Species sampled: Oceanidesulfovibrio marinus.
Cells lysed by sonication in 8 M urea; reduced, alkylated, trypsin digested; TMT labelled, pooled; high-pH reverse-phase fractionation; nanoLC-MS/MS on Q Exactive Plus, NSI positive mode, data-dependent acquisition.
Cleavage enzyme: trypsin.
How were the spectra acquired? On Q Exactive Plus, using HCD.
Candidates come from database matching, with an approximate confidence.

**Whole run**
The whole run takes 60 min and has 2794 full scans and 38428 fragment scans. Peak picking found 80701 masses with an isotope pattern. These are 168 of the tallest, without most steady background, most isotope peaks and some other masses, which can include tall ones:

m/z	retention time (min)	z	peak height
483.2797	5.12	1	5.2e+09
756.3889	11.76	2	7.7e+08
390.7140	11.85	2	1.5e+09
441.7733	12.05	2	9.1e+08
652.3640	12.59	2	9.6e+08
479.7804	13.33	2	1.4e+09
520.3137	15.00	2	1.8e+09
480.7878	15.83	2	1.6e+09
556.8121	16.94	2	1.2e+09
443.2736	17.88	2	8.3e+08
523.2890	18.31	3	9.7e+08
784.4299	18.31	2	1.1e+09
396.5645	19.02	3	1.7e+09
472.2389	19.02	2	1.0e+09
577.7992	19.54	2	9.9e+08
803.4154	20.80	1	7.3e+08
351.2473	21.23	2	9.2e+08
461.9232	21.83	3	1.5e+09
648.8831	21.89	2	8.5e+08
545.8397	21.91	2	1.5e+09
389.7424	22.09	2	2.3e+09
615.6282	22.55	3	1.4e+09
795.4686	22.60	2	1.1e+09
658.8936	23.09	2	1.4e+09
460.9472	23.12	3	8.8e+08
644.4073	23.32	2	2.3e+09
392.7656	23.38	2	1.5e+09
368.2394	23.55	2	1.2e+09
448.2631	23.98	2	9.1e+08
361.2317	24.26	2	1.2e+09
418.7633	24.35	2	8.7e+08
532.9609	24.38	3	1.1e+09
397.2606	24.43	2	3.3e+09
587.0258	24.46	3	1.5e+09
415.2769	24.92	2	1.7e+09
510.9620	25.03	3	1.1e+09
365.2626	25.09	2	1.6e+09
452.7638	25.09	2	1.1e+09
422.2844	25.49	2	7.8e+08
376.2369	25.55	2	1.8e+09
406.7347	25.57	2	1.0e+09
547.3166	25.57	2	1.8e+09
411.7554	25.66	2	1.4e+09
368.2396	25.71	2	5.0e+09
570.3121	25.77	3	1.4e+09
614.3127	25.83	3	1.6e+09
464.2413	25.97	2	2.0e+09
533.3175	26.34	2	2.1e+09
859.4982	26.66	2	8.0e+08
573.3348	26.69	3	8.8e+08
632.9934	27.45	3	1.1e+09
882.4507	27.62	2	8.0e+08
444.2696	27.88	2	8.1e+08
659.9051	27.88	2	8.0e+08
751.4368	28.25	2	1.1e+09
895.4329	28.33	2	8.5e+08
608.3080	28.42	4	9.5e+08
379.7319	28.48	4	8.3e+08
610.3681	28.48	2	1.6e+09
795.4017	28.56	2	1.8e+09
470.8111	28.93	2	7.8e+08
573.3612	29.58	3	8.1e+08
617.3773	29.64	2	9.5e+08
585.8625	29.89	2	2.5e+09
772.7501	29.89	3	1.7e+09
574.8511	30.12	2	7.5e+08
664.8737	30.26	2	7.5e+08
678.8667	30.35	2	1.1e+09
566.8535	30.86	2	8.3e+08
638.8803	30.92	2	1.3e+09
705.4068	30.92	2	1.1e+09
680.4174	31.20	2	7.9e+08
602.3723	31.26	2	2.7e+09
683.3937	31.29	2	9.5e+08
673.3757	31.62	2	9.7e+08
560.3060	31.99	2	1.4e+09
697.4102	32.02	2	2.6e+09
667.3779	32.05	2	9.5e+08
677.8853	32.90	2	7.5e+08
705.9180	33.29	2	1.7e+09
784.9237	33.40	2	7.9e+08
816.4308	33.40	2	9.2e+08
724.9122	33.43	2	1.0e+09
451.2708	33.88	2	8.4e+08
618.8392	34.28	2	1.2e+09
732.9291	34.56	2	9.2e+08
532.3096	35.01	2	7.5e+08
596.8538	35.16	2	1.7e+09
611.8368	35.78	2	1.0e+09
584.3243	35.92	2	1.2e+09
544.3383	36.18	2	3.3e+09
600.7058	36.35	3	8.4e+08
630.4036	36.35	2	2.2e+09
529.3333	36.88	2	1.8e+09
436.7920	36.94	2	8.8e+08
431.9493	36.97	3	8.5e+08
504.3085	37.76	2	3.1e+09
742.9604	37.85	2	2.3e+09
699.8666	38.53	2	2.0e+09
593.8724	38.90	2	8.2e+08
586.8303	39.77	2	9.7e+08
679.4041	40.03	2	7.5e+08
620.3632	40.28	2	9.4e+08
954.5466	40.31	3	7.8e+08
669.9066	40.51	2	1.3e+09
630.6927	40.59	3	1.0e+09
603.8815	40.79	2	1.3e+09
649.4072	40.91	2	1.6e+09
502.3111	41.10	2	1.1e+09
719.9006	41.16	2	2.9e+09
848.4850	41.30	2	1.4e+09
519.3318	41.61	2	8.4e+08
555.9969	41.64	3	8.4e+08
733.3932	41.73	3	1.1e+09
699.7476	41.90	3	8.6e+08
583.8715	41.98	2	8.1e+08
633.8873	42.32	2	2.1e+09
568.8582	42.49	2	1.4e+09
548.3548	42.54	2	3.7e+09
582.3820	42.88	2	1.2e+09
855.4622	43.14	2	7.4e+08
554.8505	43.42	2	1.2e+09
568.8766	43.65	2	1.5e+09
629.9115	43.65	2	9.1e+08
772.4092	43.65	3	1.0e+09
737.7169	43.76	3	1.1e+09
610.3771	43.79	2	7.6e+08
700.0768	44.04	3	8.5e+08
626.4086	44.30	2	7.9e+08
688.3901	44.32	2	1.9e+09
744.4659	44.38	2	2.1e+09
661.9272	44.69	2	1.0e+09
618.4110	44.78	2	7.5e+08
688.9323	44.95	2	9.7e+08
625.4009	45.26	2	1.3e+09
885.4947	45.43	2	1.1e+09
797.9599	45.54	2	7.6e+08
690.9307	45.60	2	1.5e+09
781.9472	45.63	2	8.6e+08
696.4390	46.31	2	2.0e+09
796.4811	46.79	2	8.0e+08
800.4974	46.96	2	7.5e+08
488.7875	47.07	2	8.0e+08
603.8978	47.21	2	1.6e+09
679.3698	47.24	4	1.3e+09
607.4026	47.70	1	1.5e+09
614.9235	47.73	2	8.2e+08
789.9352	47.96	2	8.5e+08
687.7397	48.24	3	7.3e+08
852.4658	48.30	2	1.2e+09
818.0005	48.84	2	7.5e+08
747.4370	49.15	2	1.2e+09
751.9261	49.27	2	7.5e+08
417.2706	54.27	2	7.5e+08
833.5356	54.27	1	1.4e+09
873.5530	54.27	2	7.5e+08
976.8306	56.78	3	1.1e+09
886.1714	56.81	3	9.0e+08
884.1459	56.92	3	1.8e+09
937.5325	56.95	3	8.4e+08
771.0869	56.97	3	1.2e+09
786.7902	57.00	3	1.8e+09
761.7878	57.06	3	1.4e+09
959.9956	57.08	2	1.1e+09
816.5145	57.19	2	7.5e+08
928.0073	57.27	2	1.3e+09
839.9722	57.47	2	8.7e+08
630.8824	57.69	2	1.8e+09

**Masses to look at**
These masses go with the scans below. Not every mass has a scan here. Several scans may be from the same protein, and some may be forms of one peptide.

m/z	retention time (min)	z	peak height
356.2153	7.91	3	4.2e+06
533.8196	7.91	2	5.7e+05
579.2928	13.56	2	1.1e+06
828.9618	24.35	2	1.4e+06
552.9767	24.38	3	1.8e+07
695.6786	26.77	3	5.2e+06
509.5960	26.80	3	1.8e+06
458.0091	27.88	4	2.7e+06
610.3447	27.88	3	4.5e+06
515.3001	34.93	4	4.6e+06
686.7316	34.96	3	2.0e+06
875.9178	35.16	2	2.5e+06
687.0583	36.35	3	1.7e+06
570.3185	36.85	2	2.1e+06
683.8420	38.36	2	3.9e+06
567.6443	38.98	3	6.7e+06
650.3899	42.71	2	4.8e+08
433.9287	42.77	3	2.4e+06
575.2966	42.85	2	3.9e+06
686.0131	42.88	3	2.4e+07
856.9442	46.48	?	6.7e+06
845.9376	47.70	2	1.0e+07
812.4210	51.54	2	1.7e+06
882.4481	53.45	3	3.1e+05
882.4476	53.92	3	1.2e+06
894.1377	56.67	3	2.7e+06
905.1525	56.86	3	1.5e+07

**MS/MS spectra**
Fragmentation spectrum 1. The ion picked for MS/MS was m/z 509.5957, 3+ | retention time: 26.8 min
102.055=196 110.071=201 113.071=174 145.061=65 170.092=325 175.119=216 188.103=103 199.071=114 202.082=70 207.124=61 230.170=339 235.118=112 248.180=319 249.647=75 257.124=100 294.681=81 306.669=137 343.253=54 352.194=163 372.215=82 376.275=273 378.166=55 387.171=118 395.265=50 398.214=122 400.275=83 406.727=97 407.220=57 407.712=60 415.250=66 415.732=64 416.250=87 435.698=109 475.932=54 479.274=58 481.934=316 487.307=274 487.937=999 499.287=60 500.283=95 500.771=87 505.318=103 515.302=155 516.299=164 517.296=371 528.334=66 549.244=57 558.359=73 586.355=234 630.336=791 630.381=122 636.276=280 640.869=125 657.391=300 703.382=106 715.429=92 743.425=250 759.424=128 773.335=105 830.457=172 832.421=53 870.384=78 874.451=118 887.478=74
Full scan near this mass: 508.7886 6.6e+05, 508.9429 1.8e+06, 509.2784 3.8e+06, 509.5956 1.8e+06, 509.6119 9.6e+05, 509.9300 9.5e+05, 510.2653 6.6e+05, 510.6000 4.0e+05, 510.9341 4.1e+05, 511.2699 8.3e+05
Hits:
1. [TMT6plex]-LGWAPHSMNER (prob. 99%)
Source protein: ABC transporter substrate-binding protein (E8L03_18660, A0ABX6NM77)
Peak assignments: 230.170 intact tag, 657.391 b4, 636.276 y5, 586.355 b3, 175.119 y1, 110.071 Imm-H, 102.055 Imm-E, 387.171 y6++, 435.698 y7++, 773.335 y6, 400.275 b2, 870.384 y7, 558.359 a3, 549.244 y4, 378.166 y6-H2O++, 343.253 b1

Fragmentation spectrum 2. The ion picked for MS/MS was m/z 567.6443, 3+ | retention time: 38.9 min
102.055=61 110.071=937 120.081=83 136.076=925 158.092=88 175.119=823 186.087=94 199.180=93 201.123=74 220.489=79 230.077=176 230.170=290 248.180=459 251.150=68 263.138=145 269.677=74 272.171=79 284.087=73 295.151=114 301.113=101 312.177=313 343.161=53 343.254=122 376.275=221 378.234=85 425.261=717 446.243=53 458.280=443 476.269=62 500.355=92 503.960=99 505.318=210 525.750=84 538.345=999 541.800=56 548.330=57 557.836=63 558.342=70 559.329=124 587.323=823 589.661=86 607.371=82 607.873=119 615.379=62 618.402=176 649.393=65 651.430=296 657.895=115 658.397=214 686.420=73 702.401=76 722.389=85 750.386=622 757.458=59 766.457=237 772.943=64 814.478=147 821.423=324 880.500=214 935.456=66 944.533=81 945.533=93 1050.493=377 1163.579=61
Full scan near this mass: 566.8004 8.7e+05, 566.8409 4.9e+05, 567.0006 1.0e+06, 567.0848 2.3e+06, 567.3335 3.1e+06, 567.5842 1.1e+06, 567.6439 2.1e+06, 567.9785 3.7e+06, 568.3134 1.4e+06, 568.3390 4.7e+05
Hits:
1. [TMT6plex]-LDEYANDIIIHR (prob. 99%)
Source protein: Fructose-1,6-bisphosphatase class 1 (fbp, A0A6P1ZK35)
Peak assignments: 538.345 y4, 110.071 Imm-H, 136.076 Imm-Y, 587.323 b3, 175.119 y1, 425.261 y3, 750.386 b4, 458.280 b2, 1050.493 b7, 821.423 b5, 312.177 y2, 651.430 y5, 230.170 intact tag, 766.457 y6, 880.500 y7, 230.077 int(ND), 559.329 a3, 343.254 b1, 295.151 y2-NH3, 301.113 int(AND), 186.087 int(AN), 158.092 y1-NH3, 722.389 a4, 269.677 y4++, 251.150 int(IH), 476.269 y8++, 1163.579 b8, 102.055 Imm-E, 343.161 int(NDI)

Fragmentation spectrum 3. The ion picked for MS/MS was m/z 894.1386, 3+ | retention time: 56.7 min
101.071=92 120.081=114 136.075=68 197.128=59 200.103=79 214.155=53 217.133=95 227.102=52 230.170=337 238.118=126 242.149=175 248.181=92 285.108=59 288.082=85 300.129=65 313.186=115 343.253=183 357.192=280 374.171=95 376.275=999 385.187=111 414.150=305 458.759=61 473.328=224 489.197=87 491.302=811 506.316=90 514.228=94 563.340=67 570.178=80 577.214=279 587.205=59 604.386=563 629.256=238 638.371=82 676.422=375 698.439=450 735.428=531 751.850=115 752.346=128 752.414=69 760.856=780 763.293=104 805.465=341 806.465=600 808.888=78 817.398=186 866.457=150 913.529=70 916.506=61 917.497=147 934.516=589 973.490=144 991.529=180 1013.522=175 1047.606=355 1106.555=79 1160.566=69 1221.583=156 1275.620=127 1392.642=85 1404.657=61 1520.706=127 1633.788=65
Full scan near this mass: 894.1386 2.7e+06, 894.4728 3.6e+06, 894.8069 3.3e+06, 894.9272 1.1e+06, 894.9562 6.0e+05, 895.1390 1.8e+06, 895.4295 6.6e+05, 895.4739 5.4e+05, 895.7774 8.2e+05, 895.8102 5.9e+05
Hits:
1. [TMT6plex]-IYGIEEGN[Deamidated]DGNQIIQAMIDK[TMT6plex] (prob. 99%)
Source protein: ABC transporter substrate-binding protein (E8L03_18660, A0ABX6NM77)
Peak assignments: 376.275 y1, 491.302 y2, 806.465 y5, 934.516 b6, 604.386 y3, 735.428 y4, 676.422 b4, 1047.606 y7, 805.465 b5, 230.170 intact tag, 343.253 b1, 991.529 b7, 242.149 int(QI), 1221.583 b9, 917.497 y6-NH3, 1520.706 b12, 313.186 int(IQA), 101.071 Imm-Q, 506.316 b2, 1392.642 b11, 288.082 int(GN[Deamidated]D), 200.103 int(QA), 1106.555 b8, 1160.566 y19-H2O++, 136.075 Imm-Y, 563.340 b3, 300.129 int(GNQ), 1633.788 b13, 458.759 y6-H2O++, 214.155 int(QI-CO)

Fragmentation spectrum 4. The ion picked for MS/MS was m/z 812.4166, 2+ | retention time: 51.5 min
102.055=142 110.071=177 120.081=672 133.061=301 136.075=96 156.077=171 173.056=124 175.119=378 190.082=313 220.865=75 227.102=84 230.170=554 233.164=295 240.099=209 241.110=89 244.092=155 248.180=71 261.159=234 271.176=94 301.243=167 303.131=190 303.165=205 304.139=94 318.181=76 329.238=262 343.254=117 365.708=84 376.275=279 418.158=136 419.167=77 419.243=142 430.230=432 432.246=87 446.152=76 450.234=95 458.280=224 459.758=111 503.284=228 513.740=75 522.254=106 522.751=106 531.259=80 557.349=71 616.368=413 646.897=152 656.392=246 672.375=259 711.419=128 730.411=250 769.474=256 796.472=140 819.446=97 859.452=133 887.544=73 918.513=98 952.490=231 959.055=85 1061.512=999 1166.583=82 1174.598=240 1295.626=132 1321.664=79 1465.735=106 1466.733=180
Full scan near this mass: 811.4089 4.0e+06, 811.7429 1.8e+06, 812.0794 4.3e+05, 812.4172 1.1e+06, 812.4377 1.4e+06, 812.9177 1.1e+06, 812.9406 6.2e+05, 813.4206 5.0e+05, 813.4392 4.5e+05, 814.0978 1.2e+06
Hits:
1. [TMT6plex]-AMALNESDIFLGN (prob. 99%)
Source protein: ABC transporter substrate-binding protein (E8L03_18660, A0ABX6NM77)
Peak assignments: 1061.512 b8, 120.081 Imm-F, 230.170 intact tag, 616.368 b4, 190.082 y2, 133.061 y1, 730.411 b5, 1174.598 b9, 503.284 b3, 303.165 y3, 102.055 Imm-E, 859.452 b6, 173.056 y2-NH3, 450.234 y4, 432.246 b2, 1321.664 b10, 318.181 int(FLG), 446.152 int(NESD)

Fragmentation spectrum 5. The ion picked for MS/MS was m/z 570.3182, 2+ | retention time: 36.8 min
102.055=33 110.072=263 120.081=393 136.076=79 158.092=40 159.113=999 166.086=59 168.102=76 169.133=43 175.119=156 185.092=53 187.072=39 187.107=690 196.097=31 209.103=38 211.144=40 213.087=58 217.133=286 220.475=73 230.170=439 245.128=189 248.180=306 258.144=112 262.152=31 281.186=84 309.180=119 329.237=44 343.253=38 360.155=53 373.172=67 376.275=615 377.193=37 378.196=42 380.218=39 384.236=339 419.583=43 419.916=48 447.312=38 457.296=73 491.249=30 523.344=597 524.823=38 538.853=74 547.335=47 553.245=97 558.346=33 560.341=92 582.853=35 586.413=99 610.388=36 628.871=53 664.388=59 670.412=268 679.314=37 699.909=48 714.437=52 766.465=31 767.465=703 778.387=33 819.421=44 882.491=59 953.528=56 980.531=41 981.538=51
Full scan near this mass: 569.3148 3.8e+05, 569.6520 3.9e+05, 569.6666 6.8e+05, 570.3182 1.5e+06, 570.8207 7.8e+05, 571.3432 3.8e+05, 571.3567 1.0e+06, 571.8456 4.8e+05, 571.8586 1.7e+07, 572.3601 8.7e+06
Hits:
1. SVADPFFK[TMT6plex] (prob. 99%)
Source protein: ABC transporter substrate-binding protein (E8L03_18660, A0ABX6NM77)
Peak assignments: 159.113 a2, 767.465 y4, 187.107 b2, 376.275 y1, 523.344 y2, 230.170 intact tag, 120.081 Imm-F, 384.236 y4++, 217.133 int(PF-CO), 670.412 y3, 245.128 int(PF), 258.144 b3, 373.172 b4, 882.491 y5, 213.087 int(DP), 953.528 y6, 360.155 int(DPF), 185.092 int(DP-CO), 187.072 int(AD)

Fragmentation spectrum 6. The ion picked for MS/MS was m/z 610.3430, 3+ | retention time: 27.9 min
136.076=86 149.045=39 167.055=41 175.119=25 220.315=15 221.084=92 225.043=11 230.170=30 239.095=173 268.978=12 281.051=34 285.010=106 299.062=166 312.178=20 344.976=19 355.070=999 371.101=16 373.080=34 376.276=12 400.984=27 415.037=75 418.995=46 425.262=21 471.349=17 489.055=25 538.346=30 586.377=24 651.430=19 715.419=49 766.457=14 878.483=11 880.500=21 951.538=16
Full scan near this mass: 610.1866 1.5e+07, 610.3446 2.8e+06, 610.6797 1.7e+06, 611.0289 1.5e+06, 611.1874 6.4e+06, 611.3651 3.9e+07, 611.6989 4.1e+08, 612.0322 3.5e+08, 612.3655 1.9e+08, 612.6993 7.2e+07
Against scan 2, the neutral mass is about 128.10 Da heavier. Shared peaks include scan 2's y1, y2, y3, y4, y5, y6 and y7. Shifted by that mass: that scan's b1 to 471.349 (b2 here), b2 to 586.377 (b3 here), b3 to 715.419 (b4 here), b4 to 878.483 (b5 here).
Hits:
1. K[TMT6plex]LDEYANDIIIHR (prob. 98%)
Source protein: Fructose-1,6-bisphosphatase class 1 (fbp, A0A6P1ZK35)
Peak assignments: 136.076 Imm-Y, 715.419 b4, 230.170 intact tag, 538.346 y4, 175.119 y1, 586.377 b3, 880.500 y7, 425.262 y3, 312.178 y2, 651.430 y5, 471.349 b2, 951.538 y8, 766.457 y6, 878.483 b5

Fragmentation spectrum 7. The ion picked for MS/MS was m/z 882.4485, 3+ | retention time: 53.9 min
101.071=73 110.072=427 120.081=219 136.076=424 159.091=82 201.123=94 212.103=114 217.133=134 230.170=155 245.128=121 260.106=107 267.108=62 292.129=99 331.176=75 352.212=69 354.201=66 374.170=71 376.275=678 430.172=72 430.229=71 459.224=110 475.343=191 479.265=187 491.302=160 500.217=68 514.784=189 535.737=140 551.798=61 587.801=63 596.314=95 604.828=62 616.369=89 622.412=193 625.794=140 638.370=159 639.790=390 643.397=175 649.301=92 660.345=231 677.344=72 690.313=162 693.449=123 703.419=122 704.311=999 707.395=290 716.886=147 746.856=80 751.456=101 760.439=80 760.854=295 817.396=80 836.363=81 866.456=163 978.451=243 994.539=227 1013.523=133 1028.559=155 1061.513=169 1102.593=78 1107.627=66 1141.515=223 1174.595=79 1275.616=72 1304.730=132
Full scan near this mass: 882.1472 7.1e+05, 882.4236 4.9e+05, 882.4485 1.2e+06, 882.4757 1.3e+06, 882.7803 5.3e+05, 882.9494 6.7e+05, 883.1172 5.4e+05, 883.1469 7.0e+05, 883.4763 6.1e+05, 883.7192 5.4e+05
Compared with scan 4, this peptide measures about 1021.51 Da heavier. The peaks in common include that scan's b4, b8 and b9.
Hits:
1. [TMT6plex]-AMALNESDIFLGNWM[Oxidation]PSM[Oxidation]K[TMT6plex] (prob. 90%)
Source protein: ABC transporter substrate-binding protein (E8L03_18660, A0ABX6NM77)
Peak assignments: 376.275 y1, 707.395 y4, 120.081 Imm-F, 643.397 y4-CH4SO, 1061.513 b8, 230.170 intact tag, 616.369 b4, 159.091 Imm-W, 1174.595 b9, 354.201 y4++

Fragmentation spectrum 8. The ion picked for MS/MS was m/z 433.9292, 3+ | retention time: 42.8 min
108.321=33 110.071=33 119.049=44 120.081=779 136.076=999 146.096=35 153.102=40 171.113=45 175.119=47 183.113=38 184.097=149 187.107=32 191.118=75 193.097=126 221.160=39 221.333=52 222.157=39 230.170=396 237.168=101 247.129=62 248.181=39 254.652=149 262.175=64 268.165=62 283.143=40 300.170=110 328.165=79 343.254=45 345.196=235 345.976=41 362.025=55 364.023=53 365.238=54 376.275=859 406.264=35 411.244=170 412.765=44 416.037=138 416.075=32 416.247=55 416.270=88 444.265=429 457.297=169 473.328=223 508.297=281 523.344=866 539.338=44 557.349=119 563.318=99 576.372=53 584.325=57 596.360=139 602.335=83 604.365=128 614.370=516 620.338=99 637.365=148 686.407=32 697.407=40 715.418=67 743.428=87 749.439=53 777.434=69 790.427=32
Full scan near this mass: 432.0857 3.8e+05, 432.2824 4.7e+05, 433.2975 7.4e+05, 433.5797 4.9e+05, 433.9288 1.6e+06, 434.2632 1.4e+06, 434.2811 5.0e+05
Hits:
1. [TMT6plex]-DVIGYFK[TMT6plex] (prob. 99%)
Source protein: Fructose-1,6-bisphosphatase class 1 (fbp, A0A6P1ZK35)
Peak assignments: 136.076 Imm-Y, 523.344 y2, 376.275 y1, 120.081 Imm-F, 614.370 b4, 444.265 b2, 230.170 intact tag, 345.196 b1, 596.360 b4-H2O, 557.349 b3, 416.270 a2, 743.428 y4, 777.434 b5, 262.175 y2++, 749.439 a5, 171.113 int(IG), 539.338 b3-H2O, 686.407 y3

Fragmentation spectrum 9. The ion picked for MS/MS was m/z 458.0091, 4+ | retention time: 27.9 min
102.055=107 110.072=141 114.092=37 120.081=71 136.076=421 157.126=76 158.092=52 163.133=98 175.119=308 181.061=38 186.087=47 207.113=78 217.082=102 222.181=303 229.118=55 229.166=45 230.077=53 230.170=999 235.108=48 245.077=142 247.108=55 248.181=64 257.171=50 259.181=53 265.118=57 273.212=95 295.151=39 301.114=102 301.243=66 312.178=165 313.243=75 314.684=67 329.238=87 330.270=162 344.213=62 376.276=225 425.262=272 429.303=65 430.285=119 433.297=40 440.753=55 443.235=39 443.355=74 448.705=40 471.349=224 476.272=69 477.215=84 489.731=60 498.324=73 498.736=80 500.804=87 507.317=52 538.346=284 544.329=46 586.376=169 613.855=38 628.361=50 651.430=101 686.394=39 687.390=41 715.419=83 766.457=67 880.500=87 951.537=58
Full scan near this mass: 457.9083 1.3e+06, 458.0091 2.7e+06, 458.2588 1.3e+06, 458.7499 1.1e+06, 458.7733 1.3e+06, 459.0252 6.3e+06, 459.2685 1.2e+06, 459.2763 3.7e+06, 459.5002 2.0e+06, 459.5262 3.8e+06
The same neutral mass as scan 6, in a different charge state and at about the same time. The peaks in common include scan 6's y1, y2, y3, y4, y5, y6, y7 and y8.
Hits:
1. K[TMT6plex]LDEYANDIIIHR (prob. 95%)
Source protein: Fructose-1,6-bisphosphatase class 1 (fbp, A0A6P1ZK35)
Peak assignments: 230.170 intact tag, 136.076 Imm-Y, 175.119 y1, 538.346 y4, 425.262 y3, 471.349 b2, 586.376 b3, 312.178 y2, 330.270 a1, 110.072 Imm-H, 102.055 Imm-E, 301.114 int(AND), 651.430 y5, 880.500 y7, 715.419 b4, 443.355 a2, 476.272 y8++, 766.457 y6, 951.537 y8, 440.753 y7++, 158.092 y1-NH3, 295.151 y2-NH3

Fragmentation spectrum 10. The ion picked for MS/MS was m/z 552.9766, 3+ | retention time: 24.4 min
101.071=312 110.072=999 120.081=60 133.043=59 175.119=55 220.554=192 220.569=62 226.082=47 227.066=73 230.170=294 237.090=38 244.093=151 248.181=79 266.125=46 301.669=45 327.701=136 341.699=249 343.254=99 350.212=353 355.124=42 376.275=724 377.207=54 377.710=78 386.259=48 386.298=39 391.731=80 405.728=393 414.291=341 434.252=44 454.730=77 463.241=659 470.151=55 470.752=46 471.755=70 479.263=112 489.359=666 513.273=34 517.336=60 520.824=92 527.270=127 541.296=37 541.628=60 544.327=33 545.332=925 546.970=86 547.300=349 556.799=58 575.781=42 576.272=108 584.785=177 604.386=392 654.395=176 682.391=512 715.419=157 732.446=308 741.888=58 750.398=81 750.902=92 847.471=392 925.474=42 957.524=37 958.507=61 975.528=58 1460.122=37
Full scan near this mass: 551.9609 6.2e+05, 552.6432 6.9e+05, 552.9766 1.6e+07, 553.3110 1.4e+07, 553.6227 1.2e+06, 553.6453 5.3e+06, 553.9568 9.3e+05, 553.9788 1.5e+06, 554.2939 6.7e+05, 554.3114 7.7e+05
Hits:
1. [TMT6plex]-LAMHQDQDLK[TMT6plex] (prob. 99%)
Source protein: ABC transporter substrate-binding protein (E8L03_18660, A0ABX6NM77)
Peak assignments: 110.072 Imm-H, 545.332 b3, 376.275 y1, 489.359 y2, 463.241 b6++, 682.391 b4, 405.728 b5++, 604.386 y3, 847.471 y5, 547.300 p-NH3+++, 414.291 b2, 101.071 Imm-Q, 732.446 y4, 230.170 intact tag, 341.699 b4++, 584.785 b8++, 654.395 a4, 715.419 y4-NH3, 244.093 int(QD), 527.270 b7++, 479.263 y6-H2O++, 576.272 b8-NH3++, 343.254 b1, 546.970 p-H2O+++, 454.730 b6-NH3++, 958.507 y6-NH3, 517.336 a3, 975.528 y6, 556.799 y7++, 266.125 int(HQ), 575.781 b8-H2O++, 925.474 b6, 386.298 a2, 957.524 y6-H2O

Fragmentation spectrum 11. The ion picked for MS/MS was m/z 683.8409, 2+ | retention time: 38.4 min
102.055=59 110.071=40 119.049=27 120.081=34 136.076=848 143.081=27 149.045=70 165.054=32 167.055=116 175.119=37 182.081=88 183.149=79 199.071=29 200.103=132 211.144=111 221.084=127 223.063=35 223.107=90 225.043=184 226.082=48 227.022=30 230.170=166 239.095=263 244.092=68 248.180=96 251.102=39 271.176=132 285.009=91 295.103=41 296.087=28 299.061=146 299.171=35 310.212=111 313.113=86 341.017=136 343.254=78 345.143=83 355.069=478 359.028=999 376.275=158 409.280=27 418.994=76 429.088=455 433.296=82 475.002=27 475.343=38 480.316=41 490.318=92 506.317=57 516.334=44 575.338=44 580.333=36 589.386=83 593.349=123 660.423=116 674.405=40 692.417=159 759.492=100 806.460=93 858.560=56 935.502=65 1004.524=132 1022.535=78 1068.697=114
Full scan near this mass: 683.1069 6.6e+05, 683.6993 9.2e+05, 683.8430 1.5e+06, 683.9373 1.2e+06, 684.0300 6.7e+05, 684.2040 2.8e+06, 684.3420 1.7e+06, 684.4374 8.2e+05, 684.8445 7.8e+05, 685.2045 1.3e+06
Hits:
1. [TMT6plex]-IYSVNESYY (prob. 99%)
Source protein: Fructose-1,6-bisphosphatase class 1 (fbp, A0A6P1ZK35)
Peak assignments: 136.076 Imm-Y, 230.170 intact tag, 692.417 b4, 1004.524 b7-H2O, 593.349 b3, 806.460 b5, 182.081 y1, 345.143 y2, 1022.535 b7, 343.254 b1, 935.502 b6, 102.055 Imm-E, 506.317 b2, 575.338 b3-H2O, 674.405 b4-H2O

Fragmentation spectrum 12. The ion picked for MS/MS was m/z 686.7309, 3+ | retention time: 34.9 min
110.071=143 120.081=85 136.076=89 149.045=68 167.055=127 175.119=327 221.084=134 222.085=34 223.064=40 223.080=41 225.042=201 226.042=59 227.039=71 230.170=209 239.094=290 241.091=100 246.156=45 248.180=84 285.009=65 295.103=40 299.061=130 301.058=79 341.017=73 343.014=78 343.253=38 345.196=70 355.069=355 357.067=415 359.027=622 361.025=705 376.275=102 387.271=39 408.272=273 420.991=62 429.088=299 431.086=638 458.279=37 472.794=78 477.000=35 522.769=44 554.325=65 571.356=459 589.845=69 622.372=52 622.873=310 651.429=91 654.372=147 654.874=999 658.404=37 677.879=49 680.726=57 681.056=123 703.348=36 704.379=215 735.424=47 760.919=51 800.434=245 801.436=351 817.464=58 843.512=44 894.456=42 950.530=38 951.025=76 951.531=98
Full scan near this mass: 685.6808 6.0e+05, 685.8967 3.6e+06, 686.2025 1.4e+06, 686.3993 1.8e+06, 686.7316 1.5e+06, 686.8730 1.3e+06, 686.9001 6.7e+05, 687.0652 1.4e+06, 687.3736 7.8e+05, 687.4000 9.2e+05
Against scan 9, the neutral mass is about 229.16 Da heavier. Recurring here: scan 9's y1, y5 and y8.
Hits:
1. [TMT6plex]-K[TMT6plex]LDEYANDIIIHR (prob. 99%)
Source protein: Fructose-1,6-bisphosphatase class 1 (fbp, A0A6P1ZK35)
Peak assignments: 175.119 y1, 408.272 b3++, 704.379 b8++, 230.170 intact tag, 110.071 Imm-H, 681.056 p-NH3+++, 951.531 y8, 651.429 y5, 136.076 Imm-Y, 472.794 b4++, 589.845 b6++, 554.325 b5++, 817.464 b10++, 680.726 p-H2O+++, 760.919 b9++

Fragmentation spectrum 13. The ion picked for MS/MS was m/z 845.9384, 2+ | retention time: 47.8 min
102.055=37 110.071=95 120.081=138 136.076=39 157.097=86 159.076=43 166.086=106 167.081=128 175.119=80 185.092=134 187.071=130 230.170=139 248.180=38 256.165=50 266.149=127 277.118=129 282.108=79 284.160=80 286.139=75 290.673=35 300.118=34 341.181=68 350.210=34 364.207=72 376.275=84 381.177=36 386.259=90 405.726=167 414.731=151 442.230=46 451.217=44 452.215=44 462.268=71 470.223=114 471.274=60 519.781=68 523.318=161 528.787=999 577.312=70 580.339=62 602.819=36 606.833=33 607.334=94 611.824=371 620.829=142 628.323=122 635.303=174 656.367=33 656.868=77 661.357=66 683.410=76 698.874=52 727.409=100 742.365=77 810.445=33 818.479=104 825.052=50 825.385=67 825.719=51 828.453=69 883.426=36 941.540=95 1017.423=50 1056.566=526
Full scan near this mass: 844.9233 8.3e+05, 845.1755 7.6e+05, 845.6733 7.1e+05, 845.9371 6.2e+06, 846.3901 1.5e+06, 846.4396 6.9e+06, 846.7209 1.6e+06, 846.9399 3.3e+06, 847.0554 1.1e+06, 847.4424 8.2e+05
Hits:
1. [TMT6plex]-GVHGFTLDPSVGEF (prob. 99%)
Source protein: Fructose-1,6-bisphosphatase class 1 (fbp, A0A6P1ZK35)
Peak assignments: 528.787 b8++, 1056.566 b8, 611.824 b10-H2O++, 635.303 y6, 523.318 b3, 620.829 b10++, 230.170 intact tag, 120.081 Imm-F, 185.092 int(PS), 187.071 int(GE), 277.118 y2-H2O, 167.081 int(PS-H2O), 266.149 int(PSV-H2O), 470.223 int(PSVGE), 166.086 y1, 727.409 b5, 941.540 b7, 110.071 Imm-H, 386.259 b2, 157.097 int(VG), 284.160 int(PSV), 282.108 int(DPS-H2O), 286.139 int(VGE), 462.268 b7-H2O++, 577.312 b9++, 828.453 b6, 341.181 int(PSVG), 519.781 b8-H2O++, 661.357 b11-H2O++, 580.339 b4, 471.274 b7++, 698.874 b12++, 451.217 y4, 159.076 int(GE-CO), 102.055 Imm-E, 300.118 int(DPS), 810.445 b6-H2O

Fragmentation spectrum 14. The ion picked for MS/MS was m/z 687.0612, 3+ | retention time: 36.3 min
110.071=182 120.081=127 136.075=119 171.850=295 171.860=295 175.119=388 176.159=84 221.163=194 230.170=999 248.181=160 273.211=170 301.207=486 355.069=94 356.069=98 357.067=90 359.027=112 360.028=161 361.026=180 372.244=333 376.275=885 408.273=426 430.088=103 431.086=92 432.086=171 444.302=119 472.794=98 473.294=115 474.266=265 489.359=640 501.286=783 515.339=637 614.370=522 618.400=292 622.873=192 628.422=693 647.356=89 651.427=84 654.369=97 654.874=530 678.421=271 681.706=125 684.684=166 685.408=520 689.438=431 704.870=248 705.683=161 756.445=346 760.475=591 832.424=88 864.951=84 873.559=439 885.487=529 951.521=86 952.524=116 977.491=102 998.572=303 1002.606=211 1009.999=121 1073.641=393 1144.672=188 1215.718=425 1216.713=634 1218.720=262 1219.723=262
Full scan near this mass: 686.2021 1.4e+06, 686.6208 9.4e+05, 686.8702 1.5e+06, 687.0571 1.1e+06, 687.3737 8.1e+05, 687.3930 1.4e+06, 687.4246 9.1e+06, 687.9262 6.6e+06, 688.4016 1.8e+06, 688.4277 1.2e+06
Hits:
1. [TMT6plex]-K[TMT6plex]LDEYAN[Deamidated]DIIIHR (prob. 40%)
Source protein: Fructose-1,6-bisphosphatase class 1 (fbp, A0A6P1ZK35), if the peptide is right
Peak assignments: 230.170 intact tag, 408.273 b3++, 175.119 y1, 704.870 b8++, 110.071 Imm-H, 136.075 Imm-Y, 952.524 y8, 473.294 b4++ M+1, 472.794 b4++, 647.356 b7++, 651.427 y5

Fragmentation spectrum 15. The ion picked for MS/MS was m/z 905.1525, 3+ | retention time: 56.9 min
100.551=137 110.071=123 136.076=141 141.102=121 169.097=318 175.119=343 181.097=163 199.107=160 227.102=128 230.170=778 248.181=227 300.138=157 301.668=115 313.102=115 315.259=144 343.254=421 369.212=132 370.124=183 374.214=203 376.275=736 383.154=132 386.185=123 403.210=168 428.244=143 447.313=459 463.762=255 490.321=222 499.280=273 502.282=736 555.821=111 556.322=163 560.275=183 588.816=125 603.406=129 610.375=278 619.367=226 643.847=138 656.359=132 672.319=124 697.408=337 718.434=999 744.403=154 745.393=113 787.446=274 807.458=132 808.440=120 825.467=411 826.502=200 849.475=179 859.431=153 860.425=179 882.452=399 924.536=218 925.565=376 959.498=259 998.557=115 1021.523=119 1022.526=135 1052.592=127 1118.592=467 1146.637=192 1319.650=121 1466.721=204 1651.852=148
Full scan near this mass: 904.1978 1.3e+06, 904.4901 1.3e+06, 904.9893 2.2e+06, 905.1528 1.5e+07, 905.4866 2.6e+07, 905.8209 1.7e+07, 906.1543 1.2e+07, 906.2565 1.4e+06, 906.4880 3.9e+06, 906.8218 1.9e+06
Hits:
1. [TMT6plex]-FELVPSSEPAMLMQVQSYAK[TMT6plex] (prob. 98%)
Source protein: ABC transporter substrate-binding protein (E8L03_18660, A0ABX6NM77)
Peak assignments: 718.434 b4, 230.170 intact tag, 376.275 y1, 1118.592 b8, 447.313 y2, 825.467 y5, 697.408 y4, 610.375 y3, 619.367 b3, 924.536 y6, 300.138 int(PAM), 136.076 Imm-Y, 807.458 y5-H2O, 1052.592 y7, 672.319 int(PAMLMQ), 808.440 y5-NH3

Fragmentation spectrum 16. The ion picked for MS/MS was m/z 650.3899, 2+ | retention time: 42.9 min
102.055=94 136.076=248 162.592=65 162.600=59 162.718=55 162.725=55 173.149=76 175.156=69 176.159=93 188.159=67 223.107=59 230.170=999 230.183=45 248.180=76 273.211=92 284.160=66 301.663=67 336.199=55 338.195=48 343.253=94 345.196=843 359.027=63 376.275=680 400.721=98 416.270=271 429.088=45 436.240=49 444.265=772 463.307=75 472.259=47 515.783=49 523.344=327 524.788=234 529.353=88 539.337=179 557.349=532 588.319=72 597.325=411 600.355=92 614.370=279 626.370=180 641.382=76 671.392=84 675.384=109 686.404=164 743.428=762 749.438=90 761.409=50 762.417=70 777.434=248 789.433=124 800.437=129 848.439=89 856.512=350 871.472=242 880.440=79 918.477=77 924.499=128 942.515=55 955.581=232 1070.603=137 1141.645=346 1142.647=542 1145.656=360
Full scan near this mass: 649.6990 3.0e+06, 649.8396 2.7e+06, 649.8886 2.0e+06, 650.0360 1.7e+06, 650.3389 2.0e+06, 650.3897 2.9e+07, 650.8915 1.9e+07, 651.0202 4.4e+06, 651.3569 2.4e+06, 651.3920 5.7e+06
Same neutral mass as scan 8, in a different charge state and at about the same time. Recurring here: scan 8's b2, b3, b4, b5, y1, y2, y3 and y4.
Hits:
1. [TMT6plex]-DVIGYFK[TMT6plex] (prob. 99%)
Source protein: Fructose-1,6-bisphosphatase class 1 (fbp, A0A6P1ZK35)
Peak assignments: 230.170 intact tag, 345.196 b1, 444.265 b2, 743.428 y4, 376.275 y1, 557.349 b3, 856.512 y5, 523.344 y2, 614.370 b4, 416.270 a2, 777.434 b5, 136.076 Imm-Y, 955.581 y6, 539.337 b3-H2O, 686.404 y3, 924.499 b6, 749.438 a5, 529.353 a3, 641.382 p-H2O++

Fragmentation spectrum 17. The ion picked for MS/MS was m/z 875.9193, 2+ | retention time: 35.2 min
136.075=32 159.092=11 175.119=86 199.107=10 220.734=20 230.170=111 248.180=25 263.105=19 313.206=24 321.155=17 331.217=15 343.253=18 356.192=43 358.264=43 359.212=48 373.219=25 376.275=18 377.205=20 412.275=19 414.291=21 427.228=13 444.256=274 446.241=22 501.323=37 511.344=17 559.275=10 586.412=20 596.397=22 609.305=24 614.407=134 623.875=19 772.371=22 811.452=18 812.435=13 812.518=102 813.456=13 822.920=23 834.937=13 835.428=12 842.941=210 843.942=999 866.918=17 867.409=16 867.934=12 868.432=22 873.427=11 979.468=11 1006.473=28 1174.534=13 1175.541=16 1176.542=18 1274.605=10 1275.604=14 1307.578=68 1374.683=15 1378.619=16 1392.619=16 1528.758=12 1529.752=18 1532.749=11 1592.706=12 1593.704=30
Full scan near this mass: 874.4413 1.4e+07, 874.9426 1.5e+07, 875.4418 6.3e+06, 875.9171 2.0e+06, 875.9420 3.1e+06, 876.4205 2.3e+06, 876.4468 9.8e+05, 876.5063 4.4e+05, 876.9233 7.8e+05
Hits:
1. [TMT6plex]-ESYYAYWDAPTR (prob. 99%)
Source protein: Fructose-1,6-bisphosphatase class 1 (fbp, A0A6P1ZK35)
Peak assignments: 444.256 y4, 230.170 intact tag, 175.119 y1, 1307.578 b8, 359.212 b1, 356.192 y3-NH3, 136.075 Imm-Y, 1006.473 b6, 373.219 y3, 609.305 b3, 446.241 b2, 772.371 b4, 1176.542 b7-H2O M+2, 866.918 p-H2O++, 1175.541 b7-H2O M+1, 867.409 p-NH3++, 1378.619 b9, 1392.619 y11, 331.217 a1, 1174.534 b7-H2O, 427.228 y4-NH3, 979.468 y8, 159.092 Imm-W

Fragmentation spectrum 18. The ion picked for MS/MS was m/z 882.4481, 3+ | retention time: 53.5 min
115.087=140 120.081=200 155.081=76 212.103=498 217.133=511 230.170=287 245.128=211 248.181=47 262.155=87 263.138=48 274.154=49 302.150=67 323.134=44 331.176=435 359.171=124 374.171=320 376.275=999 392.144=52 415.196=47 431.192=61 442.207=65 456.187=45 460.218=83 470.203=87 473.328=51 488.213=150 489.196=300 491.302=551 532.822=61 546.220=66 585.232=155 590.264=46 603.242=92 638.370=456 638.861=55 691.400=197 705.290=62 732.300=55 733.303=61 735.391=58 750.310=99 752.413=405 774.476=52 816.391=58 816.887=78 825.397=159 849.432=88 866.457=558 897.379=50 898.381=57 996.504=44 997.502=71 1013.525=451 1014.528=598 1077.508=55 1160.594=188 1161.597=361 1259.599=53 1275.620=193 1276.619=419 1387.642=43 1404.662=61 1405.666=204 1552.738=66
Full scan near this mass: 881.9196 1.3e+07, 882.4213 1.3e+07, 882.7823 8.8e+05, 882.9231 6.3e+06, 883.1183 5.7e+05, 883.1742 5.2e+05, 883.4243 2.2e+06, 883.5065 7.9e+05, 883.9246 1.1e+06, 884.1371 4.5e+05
Hits:
1. [TMT6plex]-AM[Oxidation]ALNESDIFLGNWM[Oxidation]PSMK[TMT6plex] (prob. 50%)
2. [TMT6plex]-M[Oxidation]EPFVDGFHDTAAGPVPRLSTR (prob. 5%)
More than one peptide fits the precursor and some of the fragments.
Source protein: ABC transporter substrate-binding protein (E8L03_18660, A0ABX6NM77), if the peptide is right
Peak assignments under the best match: 376.275 y1, 230.170 intact tag, 120.081 Imm-F, 691.400 y4, 1077.508 b8

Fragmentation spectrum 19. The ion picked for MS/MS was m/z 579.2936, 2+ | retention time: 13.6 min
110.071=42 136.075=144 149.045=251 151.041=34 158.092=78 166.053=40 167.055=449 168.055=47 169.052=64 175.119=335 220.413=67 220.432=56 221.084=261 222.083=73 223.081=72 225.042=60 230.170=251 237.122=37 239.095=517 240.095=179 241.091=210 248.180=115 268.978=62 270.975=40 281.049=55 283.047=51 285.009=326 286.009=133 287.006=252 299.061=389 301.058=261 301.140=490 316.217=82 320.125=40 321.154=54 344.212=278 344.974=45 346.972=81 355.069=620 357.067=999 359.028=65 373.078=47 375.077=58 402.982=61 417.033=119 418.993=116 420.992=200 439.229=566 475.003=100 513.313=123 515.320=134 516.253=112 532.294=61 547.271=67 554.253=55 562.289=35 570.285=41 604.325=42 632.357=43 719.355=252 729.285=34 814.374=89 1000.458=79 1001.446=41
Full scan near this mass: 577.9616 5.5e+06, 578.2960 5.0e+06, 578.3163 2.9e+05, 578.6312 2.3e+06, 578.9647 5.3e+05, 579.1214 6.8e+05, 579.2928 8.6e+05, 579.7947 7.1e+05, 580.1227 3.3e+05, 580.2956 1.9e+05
Hits:
1. [TMT6plex]-NPYN[Deamidated]TYR (prob. 95%)
Source protein: Endolytic murein transglycosylase (mltG, A0ABX6NL25)
Peak assignments: 439.229 y3, 175.119 y1, 344.212 b1, 719.355 b4, 230.170 intact tag, 136.075 Imm-Y, 814.374 y6, 316.217 a1, 158.092 y1-NH3, 554.253 y4, 321.154 y2-NH3, 604.325 b3, 570.285 p-H2O++

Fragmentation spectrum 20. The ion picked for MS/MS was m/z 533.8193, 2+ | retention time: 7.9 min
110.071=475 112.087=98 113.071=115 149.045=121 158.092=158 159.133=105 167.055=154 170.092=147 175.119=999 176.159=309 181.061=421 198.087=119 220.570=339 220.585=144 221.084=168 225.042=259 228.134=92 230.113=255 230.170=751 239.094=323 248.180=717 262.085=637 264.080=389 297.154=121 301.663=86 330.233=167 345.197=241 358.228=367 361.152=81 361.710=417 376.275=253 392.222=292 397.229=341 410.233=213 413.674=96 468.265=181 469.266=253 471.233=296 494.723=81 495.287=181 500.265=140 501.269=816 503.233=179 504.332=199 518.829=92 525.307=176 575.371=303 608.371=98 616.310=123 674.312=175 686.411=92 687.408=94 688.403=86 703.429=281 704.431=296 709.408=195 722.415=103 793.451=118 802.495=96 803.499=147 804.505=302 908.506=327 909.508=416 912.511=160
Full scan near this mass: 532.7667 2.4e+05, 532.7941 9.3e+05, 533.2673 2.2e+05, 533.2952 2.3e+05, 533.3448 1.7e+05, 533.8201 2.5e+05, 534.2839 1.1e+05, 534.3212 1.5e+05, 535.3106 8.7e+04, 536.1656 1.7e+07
Hits:
1. [TMT6plex]-QHINAVR (prob. 98%)
Source protein: Endolytic murein transglycosylase (mltG, A0ABX6NL25)
Peak assignments: 175.119 y1, 230.170 intact tag, 110.071 Imm-H, 361.710 b4++, 358.228 b1, 397.229 b5++, 709.408 y6, 495.287 b2, 525.307 p-NH3++, 330.233 a1, 158.092 y1-NH3, 793.451 b5, 722.415 b4, 112.087 Imm-R-NH3, 608.371 b3

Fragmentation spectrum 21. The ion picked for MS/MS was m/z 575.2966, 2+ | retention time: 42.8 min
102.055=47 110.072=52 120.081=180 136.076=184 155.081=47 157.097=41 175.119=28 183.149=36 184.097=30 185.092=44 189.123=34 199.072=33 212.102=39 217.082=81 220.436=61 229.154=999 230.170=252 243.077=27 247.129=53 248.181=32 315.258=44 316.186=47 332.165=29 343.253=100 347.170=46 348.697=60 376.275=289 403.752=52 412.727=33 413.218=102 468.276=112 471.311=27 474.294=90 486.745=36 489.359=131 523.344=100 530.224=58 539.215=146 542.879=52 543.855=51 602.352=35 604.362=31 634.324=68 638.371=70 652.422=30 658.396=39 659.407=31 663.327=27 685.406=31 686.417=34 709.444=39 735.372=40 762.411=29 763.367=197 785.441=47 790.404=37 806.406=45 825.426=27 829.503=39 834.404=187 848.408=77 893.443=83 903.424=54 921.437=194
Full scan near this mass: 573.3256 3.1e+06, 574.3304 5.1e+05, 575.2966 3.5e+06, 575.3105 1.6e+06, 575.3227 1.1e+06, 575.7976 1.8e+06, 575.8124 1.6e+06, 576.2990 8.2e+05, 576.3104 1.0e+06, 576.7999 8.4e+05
Hits:
1. [TMT6plex]-LMC[Carbamidomethyl]EASPL (prob. 98%)
Source protein: Fructose-1,6-bisphosphatase class 1 (fbp, A0A6P1ZK35)
Peak assignments: 229.154 y2, 230.170 intact tag, 763.367 b4, 921.437 b6, 834.404 b5, 343.253 b1, 474.294 b2, 893.443 a6, 634.324 b3, 903.424 b6-H2O, 316.186 y3, 102.055 Imm-E, 806.406 a5, 315.258 a1, 735.372 a4

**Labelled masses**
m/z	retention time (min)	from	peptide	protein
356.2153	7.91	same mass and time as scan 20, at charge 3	[TMT6plex]-QHINAVR	mltG
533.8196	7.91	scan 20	[TMT6plex]-QHINAVR	mltG
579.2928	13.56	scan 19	[TMT6plex]-NPYN[Deamidated]TYR	mltG
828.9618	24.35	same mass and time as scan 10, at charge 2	[TMT6plex]-LAMHQDQDLK[TMT6plex]	ABC transporter substrate-binding protein (A0ABX6NM77)
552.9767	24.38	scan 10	[TMT6plex]-LAMHQDQDLK[TMT6plex]	ABC transporter substrate-binding protein (A0ABX6NM77)
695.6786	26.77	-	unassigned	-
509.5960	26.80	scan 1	[TMT6plex]-LGWAPHSMNER	ABC transporter substrate-binding protein (A0ABX6NM77)
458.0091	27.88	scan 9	K[TMT6plex]LDEYANDIIIHR	fbp
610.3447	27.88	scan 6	K[TMT6plex]LDEYANDIIIHR	fbp
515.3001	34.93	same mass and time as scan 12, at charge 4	[TMT6plex]-K[TMT6plex]LDEYANDIIIHR	fbp
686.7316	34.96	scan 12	[TMT6plex]-K[TMT6plex]LDEYANDIIIHR	fbp
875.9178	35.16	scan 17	[TMT6plex]-ESYYAYWDAPTR	fbp
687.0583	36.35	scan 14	[TMT6plex]-K[TMT6plex]LDEYAN[Deamidated]DIIIHR (only a guess)	fbp, if the peptide is right
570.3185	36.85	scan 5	SVADPFFK[TMT6plex]	ABC transporter substrate-binding protein (A0ABX6NM77)
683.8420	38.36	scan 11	[TMT6plex]-IYSVNESYY	fbp
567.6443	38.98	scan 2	[TMT6plex]-LDEYANDIIIHR	fbp
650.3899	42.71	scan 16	[TMT6plex]-DVIGYFK[TMT6plex]	fbp
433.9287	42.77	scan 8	[TMT6plex]-DVIGYFK[TMT6plex]	fbp
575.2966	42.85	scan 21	[TMT6plex]-LMC[Carbamidomethyl]EASPL	fbp
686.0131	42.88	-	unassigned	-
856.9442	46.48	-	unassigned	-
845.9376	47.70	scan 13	[TMT6plex]-GVHGFTLDPSVGEF	fbp
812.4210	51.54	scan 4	[TMT6plex]-AMALNESDIFLGN	ABC transporter substrate-binding protein (A0ABX6NM77)
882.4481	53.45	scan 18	[TMT6plex]-AM[Oxidation]ALNESDIFLGNWM[Oxidation]PSMK[TMT6plex] (uncertain)	ABC transporter substrate-binding protein (A0ABX6NM77), if the peptide is right
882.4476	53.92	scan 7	[TMT6plex]-AMALNESDIFLGNWM[Oxidation]PSM[Oxidation]K[TMT6plex]	ABC transporter substrate-binding protein (A0ABX6NM77)
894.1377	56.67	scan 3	[TMT6plex]-IYGIEEGN[Deamidated]DGNQIIQAMIDK[TMT6plex]	ABC transporter substrate-binding protein (A0ABX6NM77)
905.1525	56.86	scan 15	[TMT6plex]-FELVPSSEPAMLMQVQSYAK[TMT6plex]	ABC transporter substrate-binding protein (A0ABX6NM77)

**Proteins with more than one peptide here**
- Scans 1, 3, 4, 5, 7, 10 and 15: 7 peptides of ABC transporter substrate-binding protein (E8L03_18660, A0ABX6NM77). These scans cover residues 74-100, 146-165, 173-192, 200-210 and 267-276 of its 318 residues. Scan 18 may belong here too.
- Scans 2, 6, 8, 9, 11, 12, 13, 16, 17 and 21: 7 peptides of Fructose-1,6-bisphosphatase class 1 (fbp, A0A6P1ZK35). These scans cover residues 69-81, 180-193, 208-231 and 281-288 of its 341 residues. Scan 14 may belong here too.
- Scans 19 and 20: 2 peptides of Endolytic murein transglycosylase (mltG, A0ABX6NL25). These scans cover residues 277-283 and 330-336 of its 342 residues.